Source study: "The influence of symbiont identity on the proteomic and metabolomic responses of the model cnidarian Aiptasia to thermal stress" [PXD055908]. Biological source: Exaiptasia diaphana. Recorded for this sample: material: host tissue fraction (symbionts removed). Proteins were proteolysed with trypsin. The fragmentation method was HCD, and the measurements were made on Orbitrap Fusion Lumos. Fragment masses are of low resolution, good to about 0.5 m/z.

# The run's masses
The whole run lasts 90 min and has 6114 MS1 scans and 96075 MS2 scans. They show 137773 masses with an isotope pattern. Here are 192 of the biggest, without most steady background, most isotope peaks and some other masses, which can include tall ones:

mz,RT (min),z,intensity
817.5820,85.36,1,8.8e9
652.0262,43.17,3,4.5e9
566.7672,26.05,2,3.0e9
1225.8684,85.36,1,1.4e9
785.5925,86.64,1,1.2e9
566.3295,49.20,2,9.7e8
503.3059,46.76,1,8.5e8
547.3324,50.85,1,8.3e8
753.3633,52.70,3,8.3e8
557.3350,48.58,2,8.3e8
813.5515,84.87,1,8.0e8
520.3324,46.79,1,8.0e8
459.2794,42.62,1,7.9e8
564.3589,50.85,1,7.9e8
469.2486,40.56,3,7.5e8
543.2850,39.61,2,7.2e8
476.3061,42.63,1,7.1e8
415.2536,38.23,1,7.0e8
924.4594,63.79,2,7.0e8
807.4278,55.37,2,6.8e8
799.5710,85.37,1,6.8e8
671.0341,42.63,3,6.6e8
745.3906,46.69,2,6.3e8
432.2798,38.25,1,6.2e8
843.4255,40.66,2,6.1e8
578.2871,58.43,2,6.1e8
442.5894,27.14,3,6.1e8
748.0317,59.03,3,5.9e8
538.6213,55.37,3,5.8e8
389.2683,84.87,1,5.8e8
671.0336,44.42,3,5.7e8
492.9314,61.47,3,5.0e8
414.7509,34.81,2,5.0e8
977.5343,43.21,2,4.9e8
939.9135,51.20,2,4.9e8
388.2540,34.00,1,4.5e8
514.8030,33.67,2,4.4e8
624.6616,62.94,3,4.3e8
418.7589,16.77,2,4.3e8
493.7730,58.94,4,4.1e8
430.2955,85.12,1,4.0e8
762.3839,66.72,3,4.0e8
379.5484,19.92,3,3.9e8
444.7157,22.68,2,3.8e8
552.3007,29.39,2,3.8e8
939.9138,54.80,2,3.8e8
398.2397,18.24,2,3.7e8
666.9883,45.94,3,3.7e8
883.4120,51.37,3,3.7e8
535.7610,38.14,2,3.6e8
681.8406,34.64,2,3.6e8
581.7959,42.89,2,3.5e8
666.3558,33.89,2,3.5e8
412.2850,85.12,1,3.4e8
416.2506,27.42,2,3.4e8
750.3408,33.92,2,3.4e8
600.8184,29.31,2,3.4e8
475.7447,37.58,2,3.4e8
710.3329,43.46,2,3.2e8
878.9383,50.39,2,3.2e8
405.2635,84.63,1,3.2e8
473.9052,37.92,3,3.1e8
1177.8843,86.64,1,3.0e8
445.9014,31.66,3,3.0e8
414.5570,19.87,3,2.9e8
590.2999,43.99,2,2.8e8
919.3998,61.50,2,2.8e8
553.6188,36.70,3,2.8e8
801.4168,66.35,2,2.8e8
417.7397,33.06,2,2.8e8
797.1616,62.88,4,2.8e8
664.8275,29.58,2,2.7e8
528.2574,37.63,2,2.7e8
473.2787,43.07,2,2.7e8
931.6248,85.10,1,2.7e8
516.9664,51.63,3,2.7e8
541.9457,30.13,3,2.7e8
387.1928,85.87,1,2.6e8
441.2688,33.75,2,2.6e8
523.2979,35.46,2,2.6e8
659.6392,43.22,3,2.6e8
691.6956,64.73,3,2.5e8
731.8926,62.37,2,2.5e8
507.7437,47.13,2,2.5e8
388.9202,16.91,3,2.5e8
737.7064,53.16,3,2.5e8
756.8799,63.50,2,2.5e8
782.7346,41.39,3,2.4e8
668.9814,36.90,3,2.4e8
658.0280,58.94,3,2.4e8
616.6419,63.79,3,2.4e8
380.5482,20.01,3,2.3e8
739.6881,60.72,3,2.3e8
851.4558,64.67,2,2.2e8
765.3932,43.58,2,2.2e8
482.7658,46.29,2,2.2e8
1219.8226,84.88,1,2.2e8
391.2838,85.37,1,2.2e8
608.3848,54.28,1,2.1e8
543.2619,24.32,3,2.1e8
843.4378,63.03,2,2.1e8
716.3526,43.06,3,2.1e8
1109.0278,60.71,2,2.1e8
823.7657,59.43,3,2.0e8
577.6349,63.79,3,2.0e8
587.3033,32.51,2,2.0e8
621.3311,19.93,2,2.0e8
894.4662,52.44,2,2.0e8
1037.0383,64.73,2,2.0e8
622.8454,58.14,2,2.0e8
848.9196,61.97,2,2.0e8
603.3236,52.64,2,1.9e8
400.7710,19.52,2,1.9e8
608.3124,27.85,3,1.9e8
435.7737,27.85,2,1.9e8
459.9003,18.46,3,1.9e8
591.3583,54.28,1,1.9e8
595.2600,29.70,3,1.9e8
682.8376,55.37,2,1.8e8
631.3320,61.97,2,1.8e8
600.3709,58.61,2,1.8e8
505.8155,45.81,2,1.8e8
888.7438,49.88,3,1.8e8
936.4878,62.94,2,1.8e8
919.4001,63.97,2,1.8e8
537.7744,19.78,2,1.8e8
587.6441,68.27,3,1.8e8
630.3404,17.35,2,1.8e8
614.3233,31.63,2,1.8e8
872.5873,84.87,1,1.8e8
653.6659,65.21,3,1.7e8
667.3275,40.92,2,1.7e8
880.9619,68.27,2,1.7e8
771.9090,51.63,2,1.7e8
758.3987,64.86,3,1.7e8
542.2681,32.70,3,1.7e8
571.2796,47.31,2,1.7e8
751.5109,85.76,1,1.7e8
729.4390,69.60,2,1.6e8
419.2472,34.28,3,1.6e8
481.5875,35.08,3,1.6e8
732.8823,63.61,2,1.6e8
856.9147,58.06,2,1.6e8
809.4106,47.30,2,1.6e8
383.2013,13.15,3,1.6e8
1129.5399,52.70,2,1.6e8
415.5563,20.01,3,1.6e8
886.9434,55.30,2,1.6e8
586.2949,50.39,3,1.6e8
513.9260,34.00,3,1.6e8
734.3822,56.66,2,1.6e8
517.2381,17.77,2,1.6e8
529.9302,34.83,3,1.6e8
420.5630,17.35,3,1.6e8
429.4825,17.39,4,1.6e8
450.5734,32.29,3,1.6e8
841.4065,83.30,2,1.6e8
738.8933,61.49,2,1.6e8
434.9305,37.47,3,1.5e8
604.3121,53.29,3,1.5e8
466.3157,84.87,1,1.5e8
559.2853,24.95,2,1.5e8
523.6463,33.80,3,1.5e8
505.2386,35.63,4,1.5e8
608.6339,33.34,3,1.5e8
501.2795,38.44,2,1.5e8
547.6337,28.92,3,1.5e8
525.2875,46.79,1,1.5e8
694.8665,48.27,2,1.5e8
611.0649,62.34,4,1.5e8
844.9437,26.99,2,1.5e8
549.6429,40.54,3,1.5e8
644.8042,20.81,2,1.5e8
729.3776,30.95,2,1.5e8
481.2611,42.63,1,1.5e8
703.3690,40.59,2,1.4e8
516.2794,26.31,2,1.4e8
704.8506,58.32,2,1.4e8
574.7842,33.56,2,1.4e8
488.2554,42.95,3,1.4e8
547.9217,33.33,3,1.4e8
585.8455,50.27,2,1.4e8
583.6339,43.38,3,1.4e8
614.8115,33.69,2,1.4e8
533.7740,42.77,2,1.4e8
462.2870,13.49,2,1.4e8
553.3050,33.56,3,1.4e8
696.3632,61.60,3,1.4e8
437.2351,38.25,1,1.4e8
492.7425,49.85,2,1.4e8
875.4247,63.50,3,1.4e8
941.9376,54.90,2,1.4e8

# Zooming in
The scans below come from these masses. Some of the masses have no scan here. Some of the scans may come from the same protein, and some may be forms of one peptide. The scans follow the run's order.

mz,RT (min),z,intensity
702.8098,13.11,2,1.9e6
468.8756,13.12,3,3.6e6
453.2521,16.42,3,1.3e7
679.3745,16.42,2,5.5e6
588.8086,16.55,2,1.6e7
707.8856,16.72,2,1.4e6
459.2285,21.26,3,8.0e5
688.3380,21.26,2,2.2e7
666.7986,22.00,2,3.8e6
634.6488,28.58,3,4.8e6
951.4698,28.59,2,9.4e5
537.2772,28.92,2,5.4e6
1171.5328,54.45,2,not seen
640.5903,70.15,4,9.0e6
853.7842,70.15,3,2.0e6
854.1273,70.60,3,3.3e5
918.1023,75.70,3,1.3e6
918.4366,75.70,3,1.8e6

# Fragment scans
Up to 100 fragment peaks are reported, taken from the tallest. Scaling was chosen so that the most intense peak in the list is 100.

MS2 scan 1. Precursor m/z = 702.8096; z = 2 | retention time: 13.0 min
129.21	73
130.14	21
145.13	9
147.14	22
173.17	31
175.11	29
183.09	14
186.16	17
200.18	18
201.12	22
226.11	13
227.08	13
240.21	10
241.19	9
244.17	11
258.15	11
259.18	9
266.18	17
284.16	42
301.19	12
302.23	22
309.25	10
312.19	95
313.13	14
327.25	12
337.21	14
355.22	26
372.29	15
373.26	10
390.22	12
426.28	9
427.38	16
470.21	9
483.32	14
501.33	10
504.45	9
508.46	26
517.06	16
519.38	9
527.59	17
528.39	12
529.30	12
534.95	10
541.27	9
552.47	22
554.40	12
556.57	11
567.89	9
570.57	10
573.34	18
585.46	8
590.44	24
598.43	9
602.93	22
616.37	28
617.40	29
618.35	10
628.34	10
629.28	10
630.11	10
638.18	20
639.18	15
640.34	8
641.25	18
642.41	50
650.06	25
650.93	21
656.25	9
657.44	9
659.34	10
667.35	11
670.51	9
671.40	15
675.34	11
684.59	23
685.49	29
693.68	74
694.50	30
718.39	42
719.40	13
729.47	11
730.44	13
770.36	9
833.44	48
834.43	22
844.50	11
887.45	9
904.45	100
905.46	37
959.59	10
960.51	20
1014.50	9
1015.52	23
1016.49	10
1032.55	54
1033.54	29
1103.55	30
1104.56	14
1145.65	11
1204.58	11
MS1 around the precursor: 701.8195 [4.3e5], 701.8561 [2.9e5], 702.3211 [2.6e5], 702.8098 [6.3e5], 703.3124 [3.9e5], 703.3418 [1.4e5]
Shortlist: {"EATAQADQYDHR": "99%"}
Source protein: Tropomyosin (A0A913WTM8)
What each peak is:
y7: 904.45
y2: 312.19
precursor-18(2+): 693.68
y8: 1032.55
y6: 833.44
y5: 718.39
b3-18: 284.16
y7 M+1: 905.46
a2: 173.17
y9: 1103.55
y8 M+1: 1033.54
y1: 175.11
b4-18: 355.22
y4: 590.44
y8-17: 1015.52
b2: 201.12
y10(2+): 602.93
b3: 302.23
y6 M+1: 834.43
y9(2+): 552.47
b9-18: 960.51
y4-17: 573.34
y3: 427.38
b5-18: 483.32
b2-18: 183.09
y9 M+1: 1104.56
y5 M+1: 719.40
y10: 1204.58
b5: 501.33
y8-17 M+1: 1016.49
b4: 373.26
y7-17: 887.45
y8-18: 1014.50

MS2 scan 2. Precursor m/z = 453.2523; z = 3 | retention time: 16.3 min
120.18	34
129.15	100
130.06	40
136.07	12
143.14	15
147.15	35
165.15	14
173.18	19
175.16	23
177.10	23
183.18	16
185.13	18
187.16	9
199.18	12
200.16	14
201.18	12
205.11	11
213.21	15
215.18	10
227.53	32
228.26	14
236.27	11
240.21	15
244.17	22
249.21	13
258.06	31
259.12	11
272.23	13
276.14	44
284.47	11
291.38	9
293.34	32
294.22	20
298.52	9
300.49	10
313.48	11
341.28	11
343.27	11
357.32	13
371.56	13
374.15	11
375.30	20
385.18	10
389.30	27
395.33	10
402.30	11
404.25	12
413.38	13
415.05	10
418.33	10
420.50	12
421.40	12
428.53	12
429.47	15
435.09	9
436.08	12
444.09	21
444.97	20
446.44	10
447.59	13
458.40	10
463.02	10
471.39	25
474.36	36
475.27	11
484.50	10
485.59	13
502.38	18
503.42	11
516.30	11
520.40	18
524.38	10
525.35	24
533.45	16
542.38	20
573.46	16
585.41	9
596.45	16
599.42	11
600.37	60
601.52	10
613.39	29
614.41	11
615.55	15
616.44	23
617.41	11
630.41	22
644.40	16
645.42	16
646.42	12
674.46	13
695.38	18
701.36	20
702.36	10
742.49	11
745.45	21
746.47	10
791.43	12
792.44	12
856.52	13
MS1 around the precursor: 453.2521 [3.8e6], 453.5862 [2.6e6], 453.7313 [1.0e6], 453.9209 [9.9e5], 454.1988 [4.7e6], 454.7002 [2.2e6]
Shortlist: {"KRADAAENLLEK": "99%"}
Source protein: Tropomyosin (A0A913WTM8)
What each peak is:
y1-18: 129.15
y2: 276.14
y1: 147.15
b6: 613.39
y3: 389.30
b4: 471.39
b5-17: 525.35
y5: 616.44
y6: 745.45
b5: 542.38
y4: 502.38
y11(2+): 615.55
b8: 856.52
b7: 742.49
b6 M+1: 614.41
y5-17: 599.42
y5 M+1: 617.41
b5-18: 524.38
y6 M+1: 746.47

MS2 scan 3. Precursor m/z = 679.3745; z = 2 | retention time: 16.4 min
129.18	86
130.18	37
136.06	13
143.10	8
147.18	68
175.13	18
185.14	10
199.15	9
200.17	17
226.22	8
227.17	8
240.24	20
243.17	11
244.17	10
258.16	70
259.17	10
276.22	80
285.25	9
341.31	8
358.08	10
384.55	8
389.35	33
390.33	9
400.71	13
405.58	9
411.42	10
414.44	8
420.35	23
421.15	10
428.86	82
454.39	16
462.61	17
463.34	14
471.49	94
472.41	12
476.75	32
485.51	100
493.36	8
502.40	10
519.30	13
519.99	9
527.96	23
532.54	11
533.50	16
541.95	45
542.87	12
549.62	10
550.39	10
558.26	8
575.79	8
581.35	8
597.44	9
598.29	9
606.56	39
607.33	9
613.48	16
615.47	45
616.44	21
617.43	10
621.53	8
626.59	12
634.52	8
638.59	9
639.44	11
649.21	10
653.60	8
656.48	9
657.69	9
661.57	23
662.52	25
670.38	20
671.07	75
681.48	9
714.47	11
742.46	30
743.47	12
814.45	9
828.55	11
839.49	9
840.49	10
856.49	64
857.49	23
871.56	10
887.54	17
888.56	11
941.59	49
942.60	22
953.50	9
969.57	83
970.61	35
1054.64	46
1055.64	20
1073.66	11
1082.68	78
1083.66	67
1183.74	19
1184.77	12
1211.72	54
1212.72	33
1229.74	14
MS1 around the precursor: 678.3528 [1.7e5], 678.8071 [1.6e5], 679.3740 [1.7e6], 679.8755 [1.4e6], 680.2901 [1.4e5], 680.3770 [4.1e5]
Same neutral mass as scan 2, in a different charge state and at about the same time. Recurring here: scan 2's b7, b8, y1, y2, y3, y4, y5 and y11(2+).
Shortlist: {"KRADAAENLLEK": "99%"}
Source protein: Tropomyosin (A0A913WTM8)
What each peak is:
b9(2+): 485.51
b4: 471.49
y1-18: 129.18
b9: 969.57
b8(2+): 428.86
y2: 276.22
b10: 1082.68
y1: 147.18
b10 M+1: 1083.66
b8: 856.49
b11: 1211.72
y11(2+): 615.47
b10(2+): 541.95
b11(2+) or y11-18(2+): 606.56
b9 M+1: 970.61
y3: 389.35
b11 M+1: 1212.72
b7: 742.46
b8 M+1: 857.49
y5: 616.44
precursor-18(2+): 670.38
y8: 887.54
b6: 613.48
b4-17: 454.39
y11: 1229.74
b4 M+1: 472.41
b7 M+1: 743.47
y10: 1073.66
y8 M+1: 888.56
y4: 502.40
y5 M+1: 617.43
y3 M+1: 390.33
b8-17: 839.49
b2: 285.25

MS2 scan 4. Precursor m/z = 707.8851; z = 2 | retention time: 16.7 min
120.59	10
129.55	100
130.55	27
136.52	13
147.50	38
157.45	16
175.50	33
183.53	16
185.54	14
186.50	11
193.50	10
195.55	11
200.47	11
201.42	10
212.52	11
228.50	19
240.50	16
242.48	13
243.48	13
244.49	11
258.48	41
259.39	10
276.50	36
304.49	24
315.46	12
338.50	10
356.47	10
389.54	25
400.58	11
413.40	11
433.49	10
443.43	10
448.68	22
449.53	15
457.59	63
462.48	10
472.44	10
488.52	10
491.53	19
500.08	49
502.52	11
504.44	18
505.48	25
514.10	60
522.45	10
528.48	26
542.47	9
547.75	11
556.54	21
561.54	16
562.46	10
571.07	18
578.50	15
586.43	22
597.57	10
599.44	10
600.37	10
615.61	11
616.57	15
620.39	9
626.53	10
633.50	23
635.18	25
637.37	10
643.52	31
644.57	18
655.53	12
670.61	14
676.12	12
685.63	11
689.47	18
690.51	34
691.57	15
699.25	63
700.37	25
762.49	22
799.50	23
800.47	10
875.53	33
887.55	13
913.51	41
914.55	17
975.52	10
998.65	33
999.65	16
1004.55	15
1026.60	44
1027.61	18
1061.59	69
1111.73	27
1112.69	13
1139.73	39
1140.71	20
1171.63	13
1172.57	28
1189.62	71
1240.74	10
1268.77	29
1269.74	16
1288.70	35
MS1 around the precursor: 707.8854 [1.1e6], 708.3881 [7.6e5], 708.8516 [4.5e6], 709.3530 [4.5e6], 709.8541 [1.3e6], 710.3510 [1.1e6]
Shortlist: {"KRAD(+57.02)AAENLLEK": "35%", "(+57.02)-KRADAAENLLEK": "20%", "K(+57.02)RADAAENLLEK": "15%"}
The doubt is over which residue is modified.
Source protein: Tropomyosin (A0A913WTM8), if the peptide is right
What each peak is for the first candidate:
precursor-18(2+): 699.25
b8(2+): 457.59
b9(2+): 514.10
b9: 1026.60
b8: 913.51
b10: 1139.73
b11: 1268.77
b4: 528.48
b7: 799.50
b10 M+1: 1140.71
b9 M+1: 1027.61
b8 M+1: 914.55
y5: 616.57
y8: 887.55
y4: 502.52
b5: 599.44
b3: 356.47
b7 M+1: 800.47

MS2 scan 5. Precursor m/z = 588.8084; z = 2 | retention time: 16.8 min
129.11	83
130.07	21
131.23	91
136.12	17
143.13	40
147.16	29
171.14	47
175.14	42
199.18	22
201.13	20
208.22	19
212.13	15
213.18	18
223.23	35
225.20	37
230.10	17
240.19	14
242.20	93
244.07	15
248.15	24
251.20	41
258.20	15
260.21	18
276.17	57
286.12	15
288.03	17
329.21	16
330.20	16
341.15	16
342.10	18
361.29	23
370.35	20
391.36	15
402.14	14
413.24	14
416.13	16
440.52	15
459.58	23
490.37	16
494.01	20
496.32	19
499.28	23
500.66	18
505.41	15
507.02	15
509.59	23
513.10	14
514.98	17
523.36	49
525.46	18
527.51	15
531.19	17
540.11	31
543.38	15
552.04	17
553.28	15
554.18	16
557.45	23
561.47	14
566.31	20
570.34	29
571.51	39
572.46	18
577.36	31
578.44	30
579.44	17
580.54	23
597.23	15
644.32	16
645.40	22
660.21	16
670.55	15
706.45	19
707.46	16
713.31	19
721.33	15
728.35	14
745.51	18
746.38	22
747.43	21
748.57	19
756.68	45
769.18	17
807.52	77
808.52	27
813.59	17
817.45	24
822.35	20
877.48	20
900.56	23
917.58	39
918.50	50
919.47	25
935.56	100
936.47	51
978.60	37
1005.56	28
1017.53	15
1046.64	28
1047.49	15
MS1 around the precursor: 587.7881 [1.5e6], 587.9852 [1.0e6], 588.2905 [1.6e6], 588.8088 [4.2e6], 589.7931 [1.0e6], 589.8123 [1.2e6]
Shortlist: {"LQQTESELTK": "99%"}
Source protein: Tropomyosin (A0A913WTM8)
What each peak is:
y8: 935.56
b2: 242.20
y1-18: 129.11
y7: 807.52
y8 M+1: 936.47
b2-17: 225.20
y5: 577.36
y1: 147.16
y7 M+1: 808.52
y2: 248.15
y3: 361.29
b3: 370.35
y6: 706.45
y4: 490.37

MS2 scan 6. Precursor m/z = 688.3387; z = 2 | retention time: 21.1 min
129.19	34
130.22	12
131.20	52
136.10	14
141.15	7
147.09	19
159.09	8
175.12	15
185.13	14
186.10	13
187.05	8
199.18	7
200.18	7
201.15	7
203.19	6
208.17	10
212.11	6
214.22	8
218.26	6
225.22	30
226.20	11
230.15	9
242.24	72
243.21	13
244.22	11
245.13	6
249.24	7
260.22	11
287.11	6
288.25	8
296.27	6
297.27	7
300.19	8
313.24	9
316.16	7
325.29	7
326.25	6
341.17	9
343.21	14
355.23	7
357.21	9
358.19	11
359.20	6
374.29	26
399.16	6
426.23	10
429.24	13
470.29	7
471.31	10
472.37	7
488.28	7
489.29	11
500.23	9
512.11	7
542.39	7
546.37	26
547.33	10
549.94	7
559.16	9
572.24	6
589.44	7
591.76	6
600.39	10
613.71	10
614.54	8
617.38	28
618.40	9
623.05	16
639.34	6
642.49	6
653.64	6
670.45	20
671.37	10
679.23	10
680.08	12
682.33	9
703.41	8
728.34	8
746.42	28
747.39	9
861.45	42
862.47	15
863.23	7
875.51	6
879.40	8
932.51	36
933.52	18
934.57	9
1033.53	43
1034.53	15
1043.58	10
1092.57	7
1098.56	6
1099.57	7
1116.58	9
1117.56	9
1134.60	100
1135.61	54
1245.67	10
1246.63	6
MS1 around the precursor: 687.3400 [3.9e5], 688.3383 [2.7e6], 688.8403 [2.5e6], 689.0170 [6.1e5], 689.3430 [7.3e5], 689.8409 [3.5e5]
Shortlist: {"LQTTADEAGDNLK": "99%"}
Source protein: Tropomyosin (A0A913WTM8)
What each peak is:
y11: 1134.60
b2: 242.24
y11 M+1: 1135.61
y10: 1033.53
y8: 861.45
y9: 932.51
y1-18: 129.19
b2-17: 225.22
y7: 746.42
y6: 617.38
y5: 546.37
y3: 374.29
y1: 147.09
y9 M+1: 933.52
y8 M+1: 862.47
y10 M+1: 1034.53
b3: 343.21
y4: 489.29
y2: 260.22
y4-18: 471.31
y6-17: 600.39
y5 M+1: 547.33
b4-18: 426.23
y6 M+1: 618.40
y7 M+1: 747.39
y11-17: 1117.56
b11: 1116.58
a2: 214.22
b3-18: 325.29
b11-17: 1099.57
b11-18: 1098.56

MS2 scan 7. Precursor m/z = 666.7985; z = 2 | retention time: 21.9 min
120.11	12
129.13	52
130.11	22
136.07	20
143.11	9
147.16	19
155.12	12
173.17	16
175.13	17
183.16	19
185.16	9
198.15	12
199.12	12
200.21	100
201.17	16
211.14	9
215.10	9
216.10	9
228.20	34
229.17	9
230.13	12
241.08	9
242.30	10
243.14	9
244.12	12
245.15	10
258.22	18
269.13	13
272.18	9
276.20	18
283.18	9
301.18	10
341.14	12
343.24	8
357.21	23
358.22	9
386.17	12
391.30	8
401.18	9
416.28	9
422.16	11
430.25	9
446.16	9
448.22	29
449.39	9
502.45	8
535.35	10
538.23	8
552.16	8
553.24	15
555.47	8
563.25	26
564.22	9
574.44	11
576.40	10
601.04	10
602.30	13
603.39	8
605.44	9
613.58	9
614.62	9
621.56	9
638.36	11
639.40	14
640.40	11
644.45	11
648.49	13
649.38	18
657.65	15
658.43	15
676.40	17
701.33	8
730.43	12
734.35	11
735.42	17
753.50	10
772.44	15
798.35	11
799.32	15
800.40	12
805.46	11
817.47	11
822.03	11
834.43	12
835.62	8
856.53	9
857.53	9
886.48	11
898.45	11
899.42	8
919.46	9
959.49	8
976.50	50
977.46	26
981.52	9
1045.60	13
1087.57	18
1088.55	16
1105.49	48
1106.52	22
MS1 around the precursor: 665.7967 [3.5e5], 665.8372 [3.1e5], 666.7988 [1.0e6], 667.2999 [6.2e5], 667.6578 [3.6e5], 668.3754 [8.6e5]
Shortlist: {"NLEGNELDGDEK": "99%"}
Source protein: Tropomyosin (A0A913WTM8)
What each peak is:
a2: 200.21
y1-18: 129.13
y9: 976.50
y10: 1105.49
b2: 228.20
y4: 448.22
y5: 563.25
y9 M+1: 977.46
b3: 357.21
y10 M+1: 1106.52
y1: 147.16
y2-18: 258.22
y2: 276.20
y6: 676.40
y7: 805.46
y4 M+1: 449.39
b2-17: 211.14
y4-18: 430.25
y8: 919.46
y5 M+1: 564.22
y3: 391.30

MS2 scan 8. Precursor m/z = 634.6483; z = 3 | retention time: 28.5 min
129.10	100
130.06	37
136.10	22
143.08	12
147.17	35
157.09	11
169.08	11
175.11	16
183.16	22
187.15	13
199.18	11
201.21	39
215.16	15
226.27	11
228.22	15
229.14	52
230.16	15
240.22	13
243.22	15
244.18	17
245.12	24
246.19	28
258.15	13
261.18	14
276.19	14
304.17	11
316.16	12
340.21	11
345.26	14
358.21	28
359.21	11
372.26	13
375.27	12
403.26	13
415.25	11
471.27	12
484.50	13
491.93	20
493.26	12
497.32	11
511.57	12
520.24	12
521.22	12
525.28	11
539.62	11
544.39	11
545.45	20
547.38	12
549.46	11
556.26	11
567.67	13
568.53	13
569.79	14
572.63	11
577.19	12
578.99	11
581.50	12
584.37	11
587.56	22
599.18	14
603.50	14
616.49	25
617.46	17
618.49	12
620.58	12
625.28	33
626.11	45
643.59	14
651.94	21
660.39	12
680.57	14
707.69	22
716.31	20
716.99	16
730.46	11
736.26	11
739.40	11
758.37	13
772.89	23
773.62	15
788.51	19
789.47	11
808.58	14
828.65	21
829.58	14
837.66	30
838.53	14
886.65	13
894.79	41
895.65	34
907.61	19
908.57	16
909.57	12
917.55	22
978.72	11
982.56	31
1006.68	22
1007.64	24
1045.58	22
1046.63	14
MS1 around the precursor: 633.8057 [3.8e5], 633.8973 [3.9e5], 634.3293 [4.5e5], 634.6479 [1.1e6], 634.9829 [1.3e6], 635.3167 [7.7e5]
Shortlist: {"LDELEEKQEQDAEVVK": "99%"}
Source protein: Tropomyosin (A0A913WTM8)
What each peak is:
y1-18: 129.10
b2: 229.14
y15(2+): 894.79
a2: 201.21
y1: 147.17
y14(2+): 837.66
b3: 358.21
y2: 246.19
y13(2+): 772.89
y10(2+): 587.56
y9: 1045.58
y8: 917.55
y11(2+): 651.94
y12(2+): 716.31
y5: 545.45
y7: 788.51
y2-18: 228.22
y9 M+1: 1046.63
y3: 345.26
b8(2+): 493.26
b4: 471.27
y6: 660.39
y7 M+1: 789.47
b3-18: 340.21

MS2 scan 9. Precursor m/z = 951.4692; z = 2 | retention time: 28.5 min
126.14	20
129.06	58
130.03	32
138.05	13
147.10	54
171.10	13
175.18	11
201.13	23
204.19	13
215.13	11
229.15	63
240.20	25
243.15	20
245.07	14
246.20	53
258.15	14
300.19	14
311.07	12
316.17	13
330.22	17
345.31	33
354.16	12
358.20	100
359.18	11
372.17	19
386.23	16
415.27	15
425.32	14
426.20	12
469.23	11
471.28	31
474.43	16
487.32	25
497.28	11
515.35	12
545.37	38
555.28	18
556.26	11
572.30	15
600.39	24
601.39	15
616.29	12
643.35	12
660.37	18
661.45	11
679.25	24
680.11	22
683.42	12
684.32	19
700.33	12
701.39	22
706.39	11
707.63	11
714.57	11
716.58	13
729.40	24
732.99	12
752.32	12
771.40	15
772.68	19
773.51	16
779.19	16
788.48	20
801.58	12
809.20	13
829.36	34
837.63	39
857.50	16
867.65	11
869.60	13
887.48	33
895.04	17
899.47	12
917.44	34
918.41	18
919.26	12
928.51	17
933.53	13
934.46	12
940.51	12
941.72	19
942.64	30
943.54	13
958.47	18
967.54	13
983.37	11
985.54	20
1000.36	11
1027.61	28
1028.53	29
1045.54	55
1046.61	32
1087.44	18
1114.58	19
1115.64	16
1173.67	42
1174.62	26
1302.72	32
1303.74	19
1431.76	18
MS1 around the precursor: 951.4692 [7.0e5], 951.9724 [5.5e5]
The same neutral mass as scan 8, at another charge and at about the same time. Shared peaks include scan 8's y5, y6, y7, y8, y9, y12(2+), y14(2+) and y15(2+).
Shortlist: {"LDELEEKQEQDAEVVK": "99%"}
Source protein: Tropomyosin (A0A913WTM8)
What each peak is:
b3: 358.20
b2: 229.15
y1-18: 129.06
y9: 1045.54
y1: 147.10
y2: 246.20
y10: 1173.67
y14(2+): 837.63
y5: 545.37
y8: 917.44
y3: 345.31
y9 M+1: 1046.61
y11: 1302.72
b4: 471.28
precursor-18(2+): 942.64
y9-17: 1028.53
y10 M+1: 1174.62
b5: 600.39
b6: 729.40
a2: 201.13
a6: 701.39
b8: 985.54
y7: 788.48
b9: 1114.58
y11 M+1: 1303.74
y8 M+1: 918.41
y6: 660.37
y12: 1431.76
y15(2+): 895.04
a3: 330.22
b7: 857.50
b9 M+1: 1115.64
y4: 474.43
y7-17: 771.40
a5: 572.30
b8-18: 967.54
y12(2+): 716.58
y8-18: 899.47
b3 M+1: 359.18

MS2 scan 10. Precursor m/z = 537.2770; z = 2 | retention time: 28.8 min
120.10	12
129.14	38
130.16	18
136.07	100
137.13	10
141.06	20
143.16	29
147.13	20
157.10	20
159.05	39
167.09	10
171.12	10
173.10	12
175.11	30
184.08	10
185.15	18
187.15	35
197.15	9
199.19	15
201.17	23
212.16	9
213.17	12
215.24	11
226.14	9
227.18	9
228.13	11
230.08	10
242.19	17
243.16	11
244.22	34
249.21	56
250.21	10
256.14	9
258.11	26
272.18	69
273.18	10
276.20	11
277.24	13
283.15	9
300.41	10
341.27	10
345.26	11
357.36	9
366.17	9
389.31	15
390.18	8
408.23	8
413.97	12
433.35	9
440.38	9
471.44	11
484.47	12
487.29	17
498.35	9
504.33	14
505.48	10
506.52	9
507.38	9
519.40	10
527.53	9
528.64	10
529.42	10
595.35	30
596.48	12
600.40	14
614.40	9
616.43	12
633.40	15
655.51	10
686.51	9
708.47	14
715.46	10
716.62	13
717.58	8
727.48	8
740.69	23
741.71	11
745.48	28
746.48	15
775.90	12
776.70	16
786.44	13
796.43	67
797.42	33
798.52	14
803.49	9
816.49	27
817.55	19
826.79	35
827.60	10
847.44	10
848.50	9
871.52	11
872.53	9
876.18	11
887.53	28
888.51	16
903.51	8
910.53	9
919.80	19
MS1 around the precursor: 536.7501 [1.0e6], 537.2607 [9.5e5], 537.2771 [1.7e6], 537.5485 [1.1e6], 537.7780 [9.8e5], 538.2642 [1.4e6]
Against scan 3, the neutral mass is about 284.19 Da lighter. Shared peaks include scan 3's y1, y2, y3, y5 and y8. Moved by the same mass: that scan's b4 to 187.15 (b2 here).
Shortlist: {"ADAAENLLEK": "90%"}
Source protein: Tropomyosin (A0A913WTM8)
What each peak is:
a2: 159.05
y1-18: 129.14
b2: 187.15
y6: 745.48
y8: 887.53
y7: 816.49
b3: 258.11
y1: 147.13
y8 M+1: 888.51
y3: 389.31
y6 M+1: 746.48
y5: 616.43
y2: 276.20
a3: 230.08
y6-18: 727.48

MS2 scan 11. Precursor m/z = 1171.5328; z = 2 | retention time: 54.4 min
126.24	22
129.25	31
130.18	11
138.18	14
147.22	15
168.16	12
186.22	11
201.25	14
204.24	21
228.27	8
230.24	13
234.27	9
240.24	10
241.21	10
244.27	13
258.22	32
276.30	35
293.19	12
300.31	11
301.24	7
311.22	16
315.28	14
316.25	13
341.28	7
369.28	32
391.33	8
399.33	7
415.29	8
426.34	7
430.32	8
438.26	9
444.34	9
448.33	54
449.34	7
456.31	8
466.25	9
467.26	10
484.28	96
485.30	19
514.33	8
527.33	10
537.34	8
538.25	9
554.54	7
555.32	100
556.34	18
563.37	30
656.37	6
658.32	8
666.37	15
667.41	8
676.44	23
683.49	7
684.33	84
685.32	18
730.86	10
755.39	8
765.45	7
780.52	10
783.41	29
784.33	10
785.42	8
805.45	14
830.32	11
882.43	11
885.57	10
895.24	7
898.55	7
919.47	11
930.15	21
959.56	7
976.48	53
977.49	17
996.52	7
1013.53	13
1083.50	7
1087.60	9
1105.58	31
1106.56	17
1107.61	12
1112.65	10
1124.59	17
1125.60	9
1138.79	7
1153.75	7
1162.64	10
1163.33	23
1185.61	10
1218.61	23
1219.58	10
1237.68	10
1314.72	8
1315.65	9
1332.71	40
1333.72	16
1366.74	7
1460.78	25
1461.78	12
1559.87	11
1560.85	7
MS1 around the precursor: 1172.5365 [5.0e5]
Compared with scan 7, this peptide measures about 1009.47 Da heavier. Shared peaks include that scan's y3, y4, y5, y6, y7, y8, y9 and y10. Moved by the same mass: scan 7's b2 to 1237.68 (b11 here), b3 to 1366.74 (b12 here).
Shortlist: {"(-17.03)-QEQDAEVVKNLEGNELDGDEK": "99%"}
Source protein: Tropomyosin (A0A913WTM8)
What each peak is:
b5: 555.32
b4: 484.28
b6: 684.33
y4: 448.33
y9: 976.48
y12: 1332.71
y2: 276.30
b3: 369.28
y2-18: 258.22
y1-18: 129.25
y10: 1105.58
y5: 563.37
b7: 783.41
y13: 1460.78
y6: 676.44
y11: 1218.61
y17(2+): 930.15
b4 M+1: 485.30
b6 M+1: 685.32
b5 M+1: 556.34
y9 M+1: 977.49
b10: 1124.59
y10 M+1: 1106.56
y12 M+1: 1333.72
b6-18: 666.37
y1: 147.22
y7: 805.45
y13 M+1: 1461.78
y14: 1559.87
y15(2+): 830.32
b8: 882.43
y8: 919.47
y13(2+): 730.86
a5: 527.33
b4-17: 467.26
precursor-18(2+): 1162.64
b2: 241.21
y14(2+): 780.52
b11: 1237.68
y11 M+1: 1219.58
b7 M+1: 784.33
y12-17: 1315.65
y10-18: 1087.60
b5-17: 538.25
b4-18: 466.25
b10 M+1: 1125.60
b5-18: 537.34
y3: 391.33
a7: 755.39
y12-18: 1314.72
a4: 456.31
y4-18: 430.32
b7-18: 765.45
a3: 341.28
y4 M+1: 449.34
b12: 1366.74
y9-17: 959.56
y14 M+1: 1560.85
a6: 656.37

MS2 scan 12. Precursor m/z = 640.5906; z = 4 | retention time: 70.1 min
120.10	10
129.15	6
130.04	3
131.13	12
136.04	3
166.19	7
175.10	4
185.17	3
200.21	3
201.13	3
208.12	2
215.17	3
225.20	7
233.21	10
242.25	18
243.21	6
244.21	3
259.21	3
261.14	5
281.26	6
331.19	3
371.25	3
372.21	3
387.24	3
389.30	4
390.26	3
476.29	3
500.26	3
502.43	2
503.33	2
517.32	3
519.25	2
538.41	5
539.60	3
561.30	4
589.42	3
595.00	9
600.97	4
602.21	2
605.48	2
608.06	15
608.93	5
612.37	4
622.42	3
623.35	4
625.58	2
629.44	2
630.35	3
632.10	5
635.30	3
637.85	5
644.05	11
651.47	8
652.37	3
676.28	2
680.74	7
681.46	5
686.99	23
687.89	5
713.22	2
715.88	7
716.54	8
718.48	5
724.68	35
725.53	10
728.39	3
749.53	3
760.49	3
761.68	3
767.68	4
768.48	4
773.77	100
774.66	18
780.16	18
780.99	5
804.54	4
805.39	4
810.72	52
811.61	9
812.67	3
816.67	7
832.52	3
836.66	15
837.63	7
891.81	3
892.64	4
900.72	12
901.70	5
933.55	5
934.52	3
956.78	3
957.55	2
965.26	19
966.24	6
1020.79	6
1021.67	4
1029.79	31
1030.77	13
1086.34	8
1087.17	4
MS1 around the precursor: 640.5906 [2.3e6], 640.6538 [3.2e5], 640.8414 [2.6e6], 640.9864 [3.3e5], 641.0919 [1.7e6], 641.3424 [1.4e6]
Shortlist: {"IQFLEEQLKEILAQAEDTERR": "99%"}
Source protein: Tropomyosin (A0A913WTM8)
What each peak is:
y19(3+): 773.77
y18(3+): 724.68
y17(2+): 1029.79
y16(2+): 965.26
b2: 242.25
y13(2+): 780.16
y14(2+): 836.66
y15(2+): 900.72
y16(3+): 644.05
immonium F: 120.10
y10(2+): 595.00
y18(2+): 1086.34
y1: 175.10
y4: 561.30
b3: 389.30
b6: 760.49
y2: 331.19
b4: 502.43
y5: 676.28

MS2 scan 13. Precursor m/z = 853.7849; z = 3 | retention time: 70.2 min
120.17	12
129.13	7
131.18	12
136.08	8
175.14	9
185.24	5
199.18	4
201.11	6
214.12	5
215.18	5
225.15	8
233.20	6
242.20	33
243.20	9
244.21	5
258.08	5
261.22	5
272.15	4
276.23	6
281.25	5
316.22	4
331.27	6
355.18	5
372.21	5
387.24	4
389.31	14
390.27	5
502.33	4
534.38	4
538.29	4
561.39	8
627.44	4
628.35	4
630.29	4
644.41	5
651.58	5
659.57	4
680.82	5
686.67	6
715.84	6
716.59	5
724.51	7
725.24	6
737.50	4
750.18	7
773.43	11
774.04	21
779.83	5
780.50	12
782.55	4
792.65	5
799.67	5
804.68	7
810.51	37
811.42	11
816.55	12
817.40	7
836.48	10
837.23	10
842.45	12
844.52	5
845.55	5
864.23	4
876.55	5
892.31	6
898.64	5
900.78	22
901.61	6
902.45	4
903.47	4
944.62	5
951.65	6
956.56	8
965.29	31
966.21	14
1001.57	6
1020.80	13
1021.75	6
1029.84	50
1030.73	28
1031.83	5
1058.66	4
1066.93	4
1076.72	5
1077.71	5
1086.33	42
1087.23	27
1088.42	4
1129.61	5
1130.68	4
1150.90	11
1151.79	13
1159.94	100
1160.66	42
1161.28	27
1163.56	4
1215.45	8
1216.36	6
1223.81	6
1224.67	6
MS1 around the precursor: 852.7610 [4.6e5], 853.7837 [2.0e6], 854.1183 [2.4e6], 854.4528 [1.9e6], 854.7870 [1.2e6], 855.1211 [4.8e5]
The same neutral mass as scan 12, at another charge and at about the same time. Shared peaks include scan 12's y2, y4, y14(2+), y15(2+), y16(2+), y17(2+), y18(2+) and y19(3+).
Shortlist: {"IQFLEEQLKEILAQAEDTERR": "99%"}
Source protein: Tropomyosin (A0A913WTM8)
What each peak is:
y19(2+): 1159.94
y17(2+): 1029.84
y18(2+): 1086.33
b2: 242.20
y16(2+): 965.29
y15(2+): 900.78
b3: 389.31
y17-18(2+): 1020.80
immonium F: 120.17
b14(2+): 842.45
y19-18(2+) or y19-17(2+): 1150.90
y19(3+): 773.43
y14(2+): 836.48
y1: 175.14
y4: 561.39
b2-17: 225.15
y20(2+): 1223.81
y2: 331.27
b8: 1001.57
y12(2+): 715.84
b9: 1129.61
y7: 876.55
a2: 214.12
b4: 502.33

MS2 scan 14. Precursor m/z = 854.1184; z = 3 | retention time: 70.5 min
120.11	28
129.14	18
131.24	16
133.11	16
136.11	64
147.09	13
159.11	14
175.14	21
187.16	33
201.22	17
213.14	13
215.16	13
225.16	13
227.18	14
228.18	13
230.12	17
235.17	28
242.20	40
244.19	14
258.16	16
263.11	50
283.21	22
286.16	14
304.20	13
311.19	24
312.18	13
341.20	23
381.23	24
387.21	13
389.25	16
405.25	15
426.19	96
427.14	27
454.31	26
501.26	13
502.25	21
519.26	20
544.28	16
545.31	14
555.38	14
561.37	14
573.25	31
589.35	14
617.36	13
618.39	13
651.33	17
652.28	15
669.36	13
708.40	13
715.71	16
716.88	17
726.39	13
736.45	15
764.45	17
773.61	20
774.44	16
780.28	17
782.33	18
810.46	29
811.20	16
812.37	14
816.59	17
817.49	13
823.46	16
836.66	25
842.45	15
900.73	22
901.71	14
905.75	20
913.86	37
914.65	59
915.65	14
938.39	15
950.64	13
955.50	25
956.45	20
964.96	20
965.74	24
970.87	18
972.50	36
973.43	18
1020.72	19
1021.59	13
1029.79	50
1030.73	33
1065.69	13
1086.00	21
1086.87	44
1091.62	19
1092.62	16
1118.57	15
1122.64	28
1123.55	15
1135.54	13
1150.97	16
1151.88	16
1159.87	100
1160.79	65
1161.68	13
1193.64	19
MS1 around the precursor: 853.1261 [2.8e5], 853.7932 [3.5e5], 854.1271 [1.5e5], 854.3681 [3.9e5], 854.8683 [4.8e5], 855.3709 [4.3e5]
Shortlist: {"IQFLEEQLKEILAQAEDTERR isolated at M+1": "99%"}
Source protein: Tropomyosin (A0A913WTM8)
What each peak is:
y19(2+): 1159.87
y17(2+): 1029.79
b2: 242.20
immonium F: 120.11
y14(2+): 836.66
y15(2+): 900.73
y1: 175.14
y18(2+): 1086.00
b4: 502.25
y16(2+): 964.96
y11(2+): 651.33
b3: 389.25
b14(2+): 842.45
y4: 561.37
b2-17: 225.16

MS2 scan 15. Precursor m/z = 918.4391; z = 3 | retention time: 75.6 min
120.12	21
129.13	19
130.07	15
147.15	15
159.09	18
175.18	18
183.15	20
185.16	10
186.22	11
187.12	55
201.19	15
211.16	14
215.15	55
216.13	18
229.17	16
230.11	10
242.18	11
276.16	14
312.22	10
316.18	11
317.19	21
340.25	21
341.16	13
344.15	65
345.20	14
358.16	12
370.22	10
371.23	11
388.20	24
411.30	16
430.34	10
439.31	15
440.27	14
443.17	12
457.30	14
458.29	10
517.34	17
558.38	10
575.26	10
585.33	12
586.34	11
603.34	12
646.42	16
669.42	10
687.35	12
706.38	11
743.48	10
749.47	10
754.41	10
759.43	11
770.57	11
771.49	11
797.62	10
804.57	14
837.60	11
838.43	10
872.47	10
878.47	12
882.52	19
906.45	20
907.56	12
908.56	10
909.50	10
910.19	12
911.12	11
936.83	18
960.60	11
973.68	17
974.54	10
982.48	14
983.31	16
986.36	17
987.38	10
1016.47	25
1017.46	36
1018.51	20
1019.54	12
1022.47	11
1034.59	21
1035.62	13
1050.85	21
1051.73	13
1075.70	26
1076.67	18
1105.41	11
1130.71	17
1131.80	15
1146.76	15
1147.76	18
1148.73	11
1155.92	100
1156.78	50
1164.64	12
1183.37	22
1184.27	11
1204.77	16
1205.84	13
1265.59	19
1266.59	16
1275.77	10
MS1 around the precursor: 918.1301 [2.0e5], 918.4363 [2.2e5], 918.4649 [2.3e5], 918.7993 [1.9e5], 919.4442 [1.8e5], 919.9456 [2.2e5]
Shortlist: {"DSNASQWEAETEEKIQFLEEQLK isolated at M+1": "99%"}
Source protein: Tropomyosin (A0A913WTM8)
What each peak is:
y17(2+): 1075.70
y3 or b4: 388.20
y19(2+) or b20(2+): 1183.37
y8: 1034.59
b3: 317.19
immonium F: 120.12
y7: 906.45
y14(2+): 882.52
y1-18: 129.13
a2: 175.18
y9: 1147.76
immonium W: 159.09
y4: 517.34
y5: 646.42
y1: 147.15
y16(2+): 982.48
y8 M+1: 1035.62
y7 M+1: 907.56
b6: 603.34
y6: 759.43
y9 M+1: 1148.73
y2-18: 242.18
y10 or y21(2+): 1275.77
b4-18 or y3-18: 370.22

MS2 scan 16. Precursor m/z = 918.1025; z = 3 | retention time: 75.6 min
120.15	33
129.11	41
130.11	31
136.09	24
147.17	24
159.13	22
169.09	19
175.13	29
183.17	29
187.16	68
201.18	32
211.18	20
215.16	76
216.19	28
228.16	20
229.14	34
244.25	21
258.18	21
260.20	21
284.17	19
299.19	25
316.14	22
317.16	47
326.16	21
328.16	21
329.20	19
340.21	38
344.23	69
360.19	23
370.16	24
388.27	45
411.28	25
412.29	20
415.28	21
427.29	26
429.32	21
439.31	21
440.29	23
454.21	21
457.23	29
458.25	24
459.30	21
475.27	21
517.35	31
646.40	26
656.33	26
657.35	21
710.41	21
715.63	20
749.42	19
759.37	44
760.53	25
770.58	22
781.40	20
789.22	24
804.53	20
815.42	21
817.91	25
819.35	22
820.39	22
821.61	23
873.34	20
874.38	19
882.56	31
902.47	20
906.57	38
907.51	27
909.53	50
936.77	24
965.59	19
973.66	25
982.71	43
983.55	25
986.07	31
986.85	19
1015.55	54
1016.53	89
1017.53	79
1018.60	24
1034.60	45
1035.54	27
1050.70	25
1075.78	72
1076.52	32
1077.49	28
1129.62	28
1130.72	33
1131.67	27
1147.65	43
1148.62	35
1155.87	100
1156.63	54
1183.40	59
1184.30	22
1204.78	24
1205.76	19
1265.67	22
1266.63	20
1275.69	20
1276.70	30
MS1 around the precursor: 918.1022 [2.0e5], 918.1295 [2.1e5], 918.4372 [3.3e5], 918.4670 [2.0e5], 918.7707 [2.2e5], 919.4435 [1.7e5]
Shortlist: {"DSNASQWEAETEEKIQFLEEQLK": "99%"}
Source protein: Tropomyosin (A0A913WTM8)
What each peak is:
y17(2+): 1075.78
y19(2+) or b20(2+): 1183.40
b3: 317.16
y3: 388.27
y8: 1034.60
y6: 759.37
y16(2+): 982.71
y9: 1147.65
y1-18: 129.11
y7: 906.57
y9 M+1: 1148.62
immonium F: 120.15
y4: 517.35
y14(2+): 882.56
b5-18: 457.23
a2: 175.13
y7 M+1: 907.51
y8 M+1: 1035.54
y5: 646.40
y6 M+1: 760.53
y13(2+): 817.91
y1: 147.17
b4-18: 370.16
a4: 360.19
immonium W: 159.13
y2: 260.20
b5: 475.27
y10 or y21(2+): 1275.69

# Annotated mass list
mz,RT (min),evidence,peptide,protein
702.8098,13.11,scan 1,EATAQADQYDHR,Tropomyosin (A0A913WTM8)
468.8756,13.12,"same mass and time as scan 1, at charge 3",EATAQADQYDHR,Tropomyosin (A0A913WTM8)
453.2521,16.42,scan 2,KRADAAENLLEK,Tropomyosin (A0A913WTM8)
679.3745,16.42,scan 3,KRADAAENLLEK,Tropomyosin (A0A913WTM8)
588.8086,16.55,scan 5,LQQTESELTK,Tropomyosin (A0A913WTM8)
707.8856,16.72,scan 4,KRAD(+57.02)AAENLLEK (only a guess),"Tropomyosin (A0A913WTM8), if the peptide is right"
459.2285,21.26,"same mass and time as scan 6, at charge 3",LQTTADEAGDNLK,Tropomyosin (A0A913WTM8)
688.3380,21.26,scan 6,LQTTADEAGDNLK,Tropomyosin (A0A913WTM8)
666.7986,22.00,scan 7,NLEGNELDGDEK,Tropomyosin (A0A913WTM8)
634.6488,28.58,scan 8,LDELEEKQEQDAEVVK,Tropomyosin (A0A913WTM8)
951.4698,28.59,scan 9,LDELEEKQEQDAEVVK,Tropomyosin (A0A913WTM8)
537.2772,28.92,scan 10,ADAAENLLEK,Tropomyosin (A0A913WTM8)
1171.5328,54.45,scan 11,(-17.03)-QEQDAEVVKNLEGNELDGDEK,Tropomyosin (A0A913WTM8)
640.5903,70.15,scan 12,IQFLEEQLKEILAQAEDTERR,Tropomyosin (A0A913WTM8)
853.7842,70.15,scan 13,IQFLEEQLKEILAQAEDTERR,Tropomyosin (A0A913WTM8)
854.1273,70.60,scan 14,IQFLEEQLKEILAQAEDTERR isolated at M+1,Tropomyosin (A0A913WTM8)
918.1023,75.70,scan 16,DSNASQWEAETEEKIQFLEEQLK,Tropomyosin (A0A913WTM8)
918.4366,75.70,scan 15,DSNASQWEAETEEKIQFLEEQLK isolated at M+1,Tropomyosin (A0A913WTM8)

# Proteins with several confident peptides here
- Scans 1, 2, 3, 5, 6, 7, 8, 9, 10, 11, 12, 13, 14, 15 and 16: 10 peptides of Tropomyosin (A0A913WTM8). These scans cover residues 79-106, 116-127, 135-144, 147-171 and 177-211 of its 252 residues. Scan 4 may belong here too.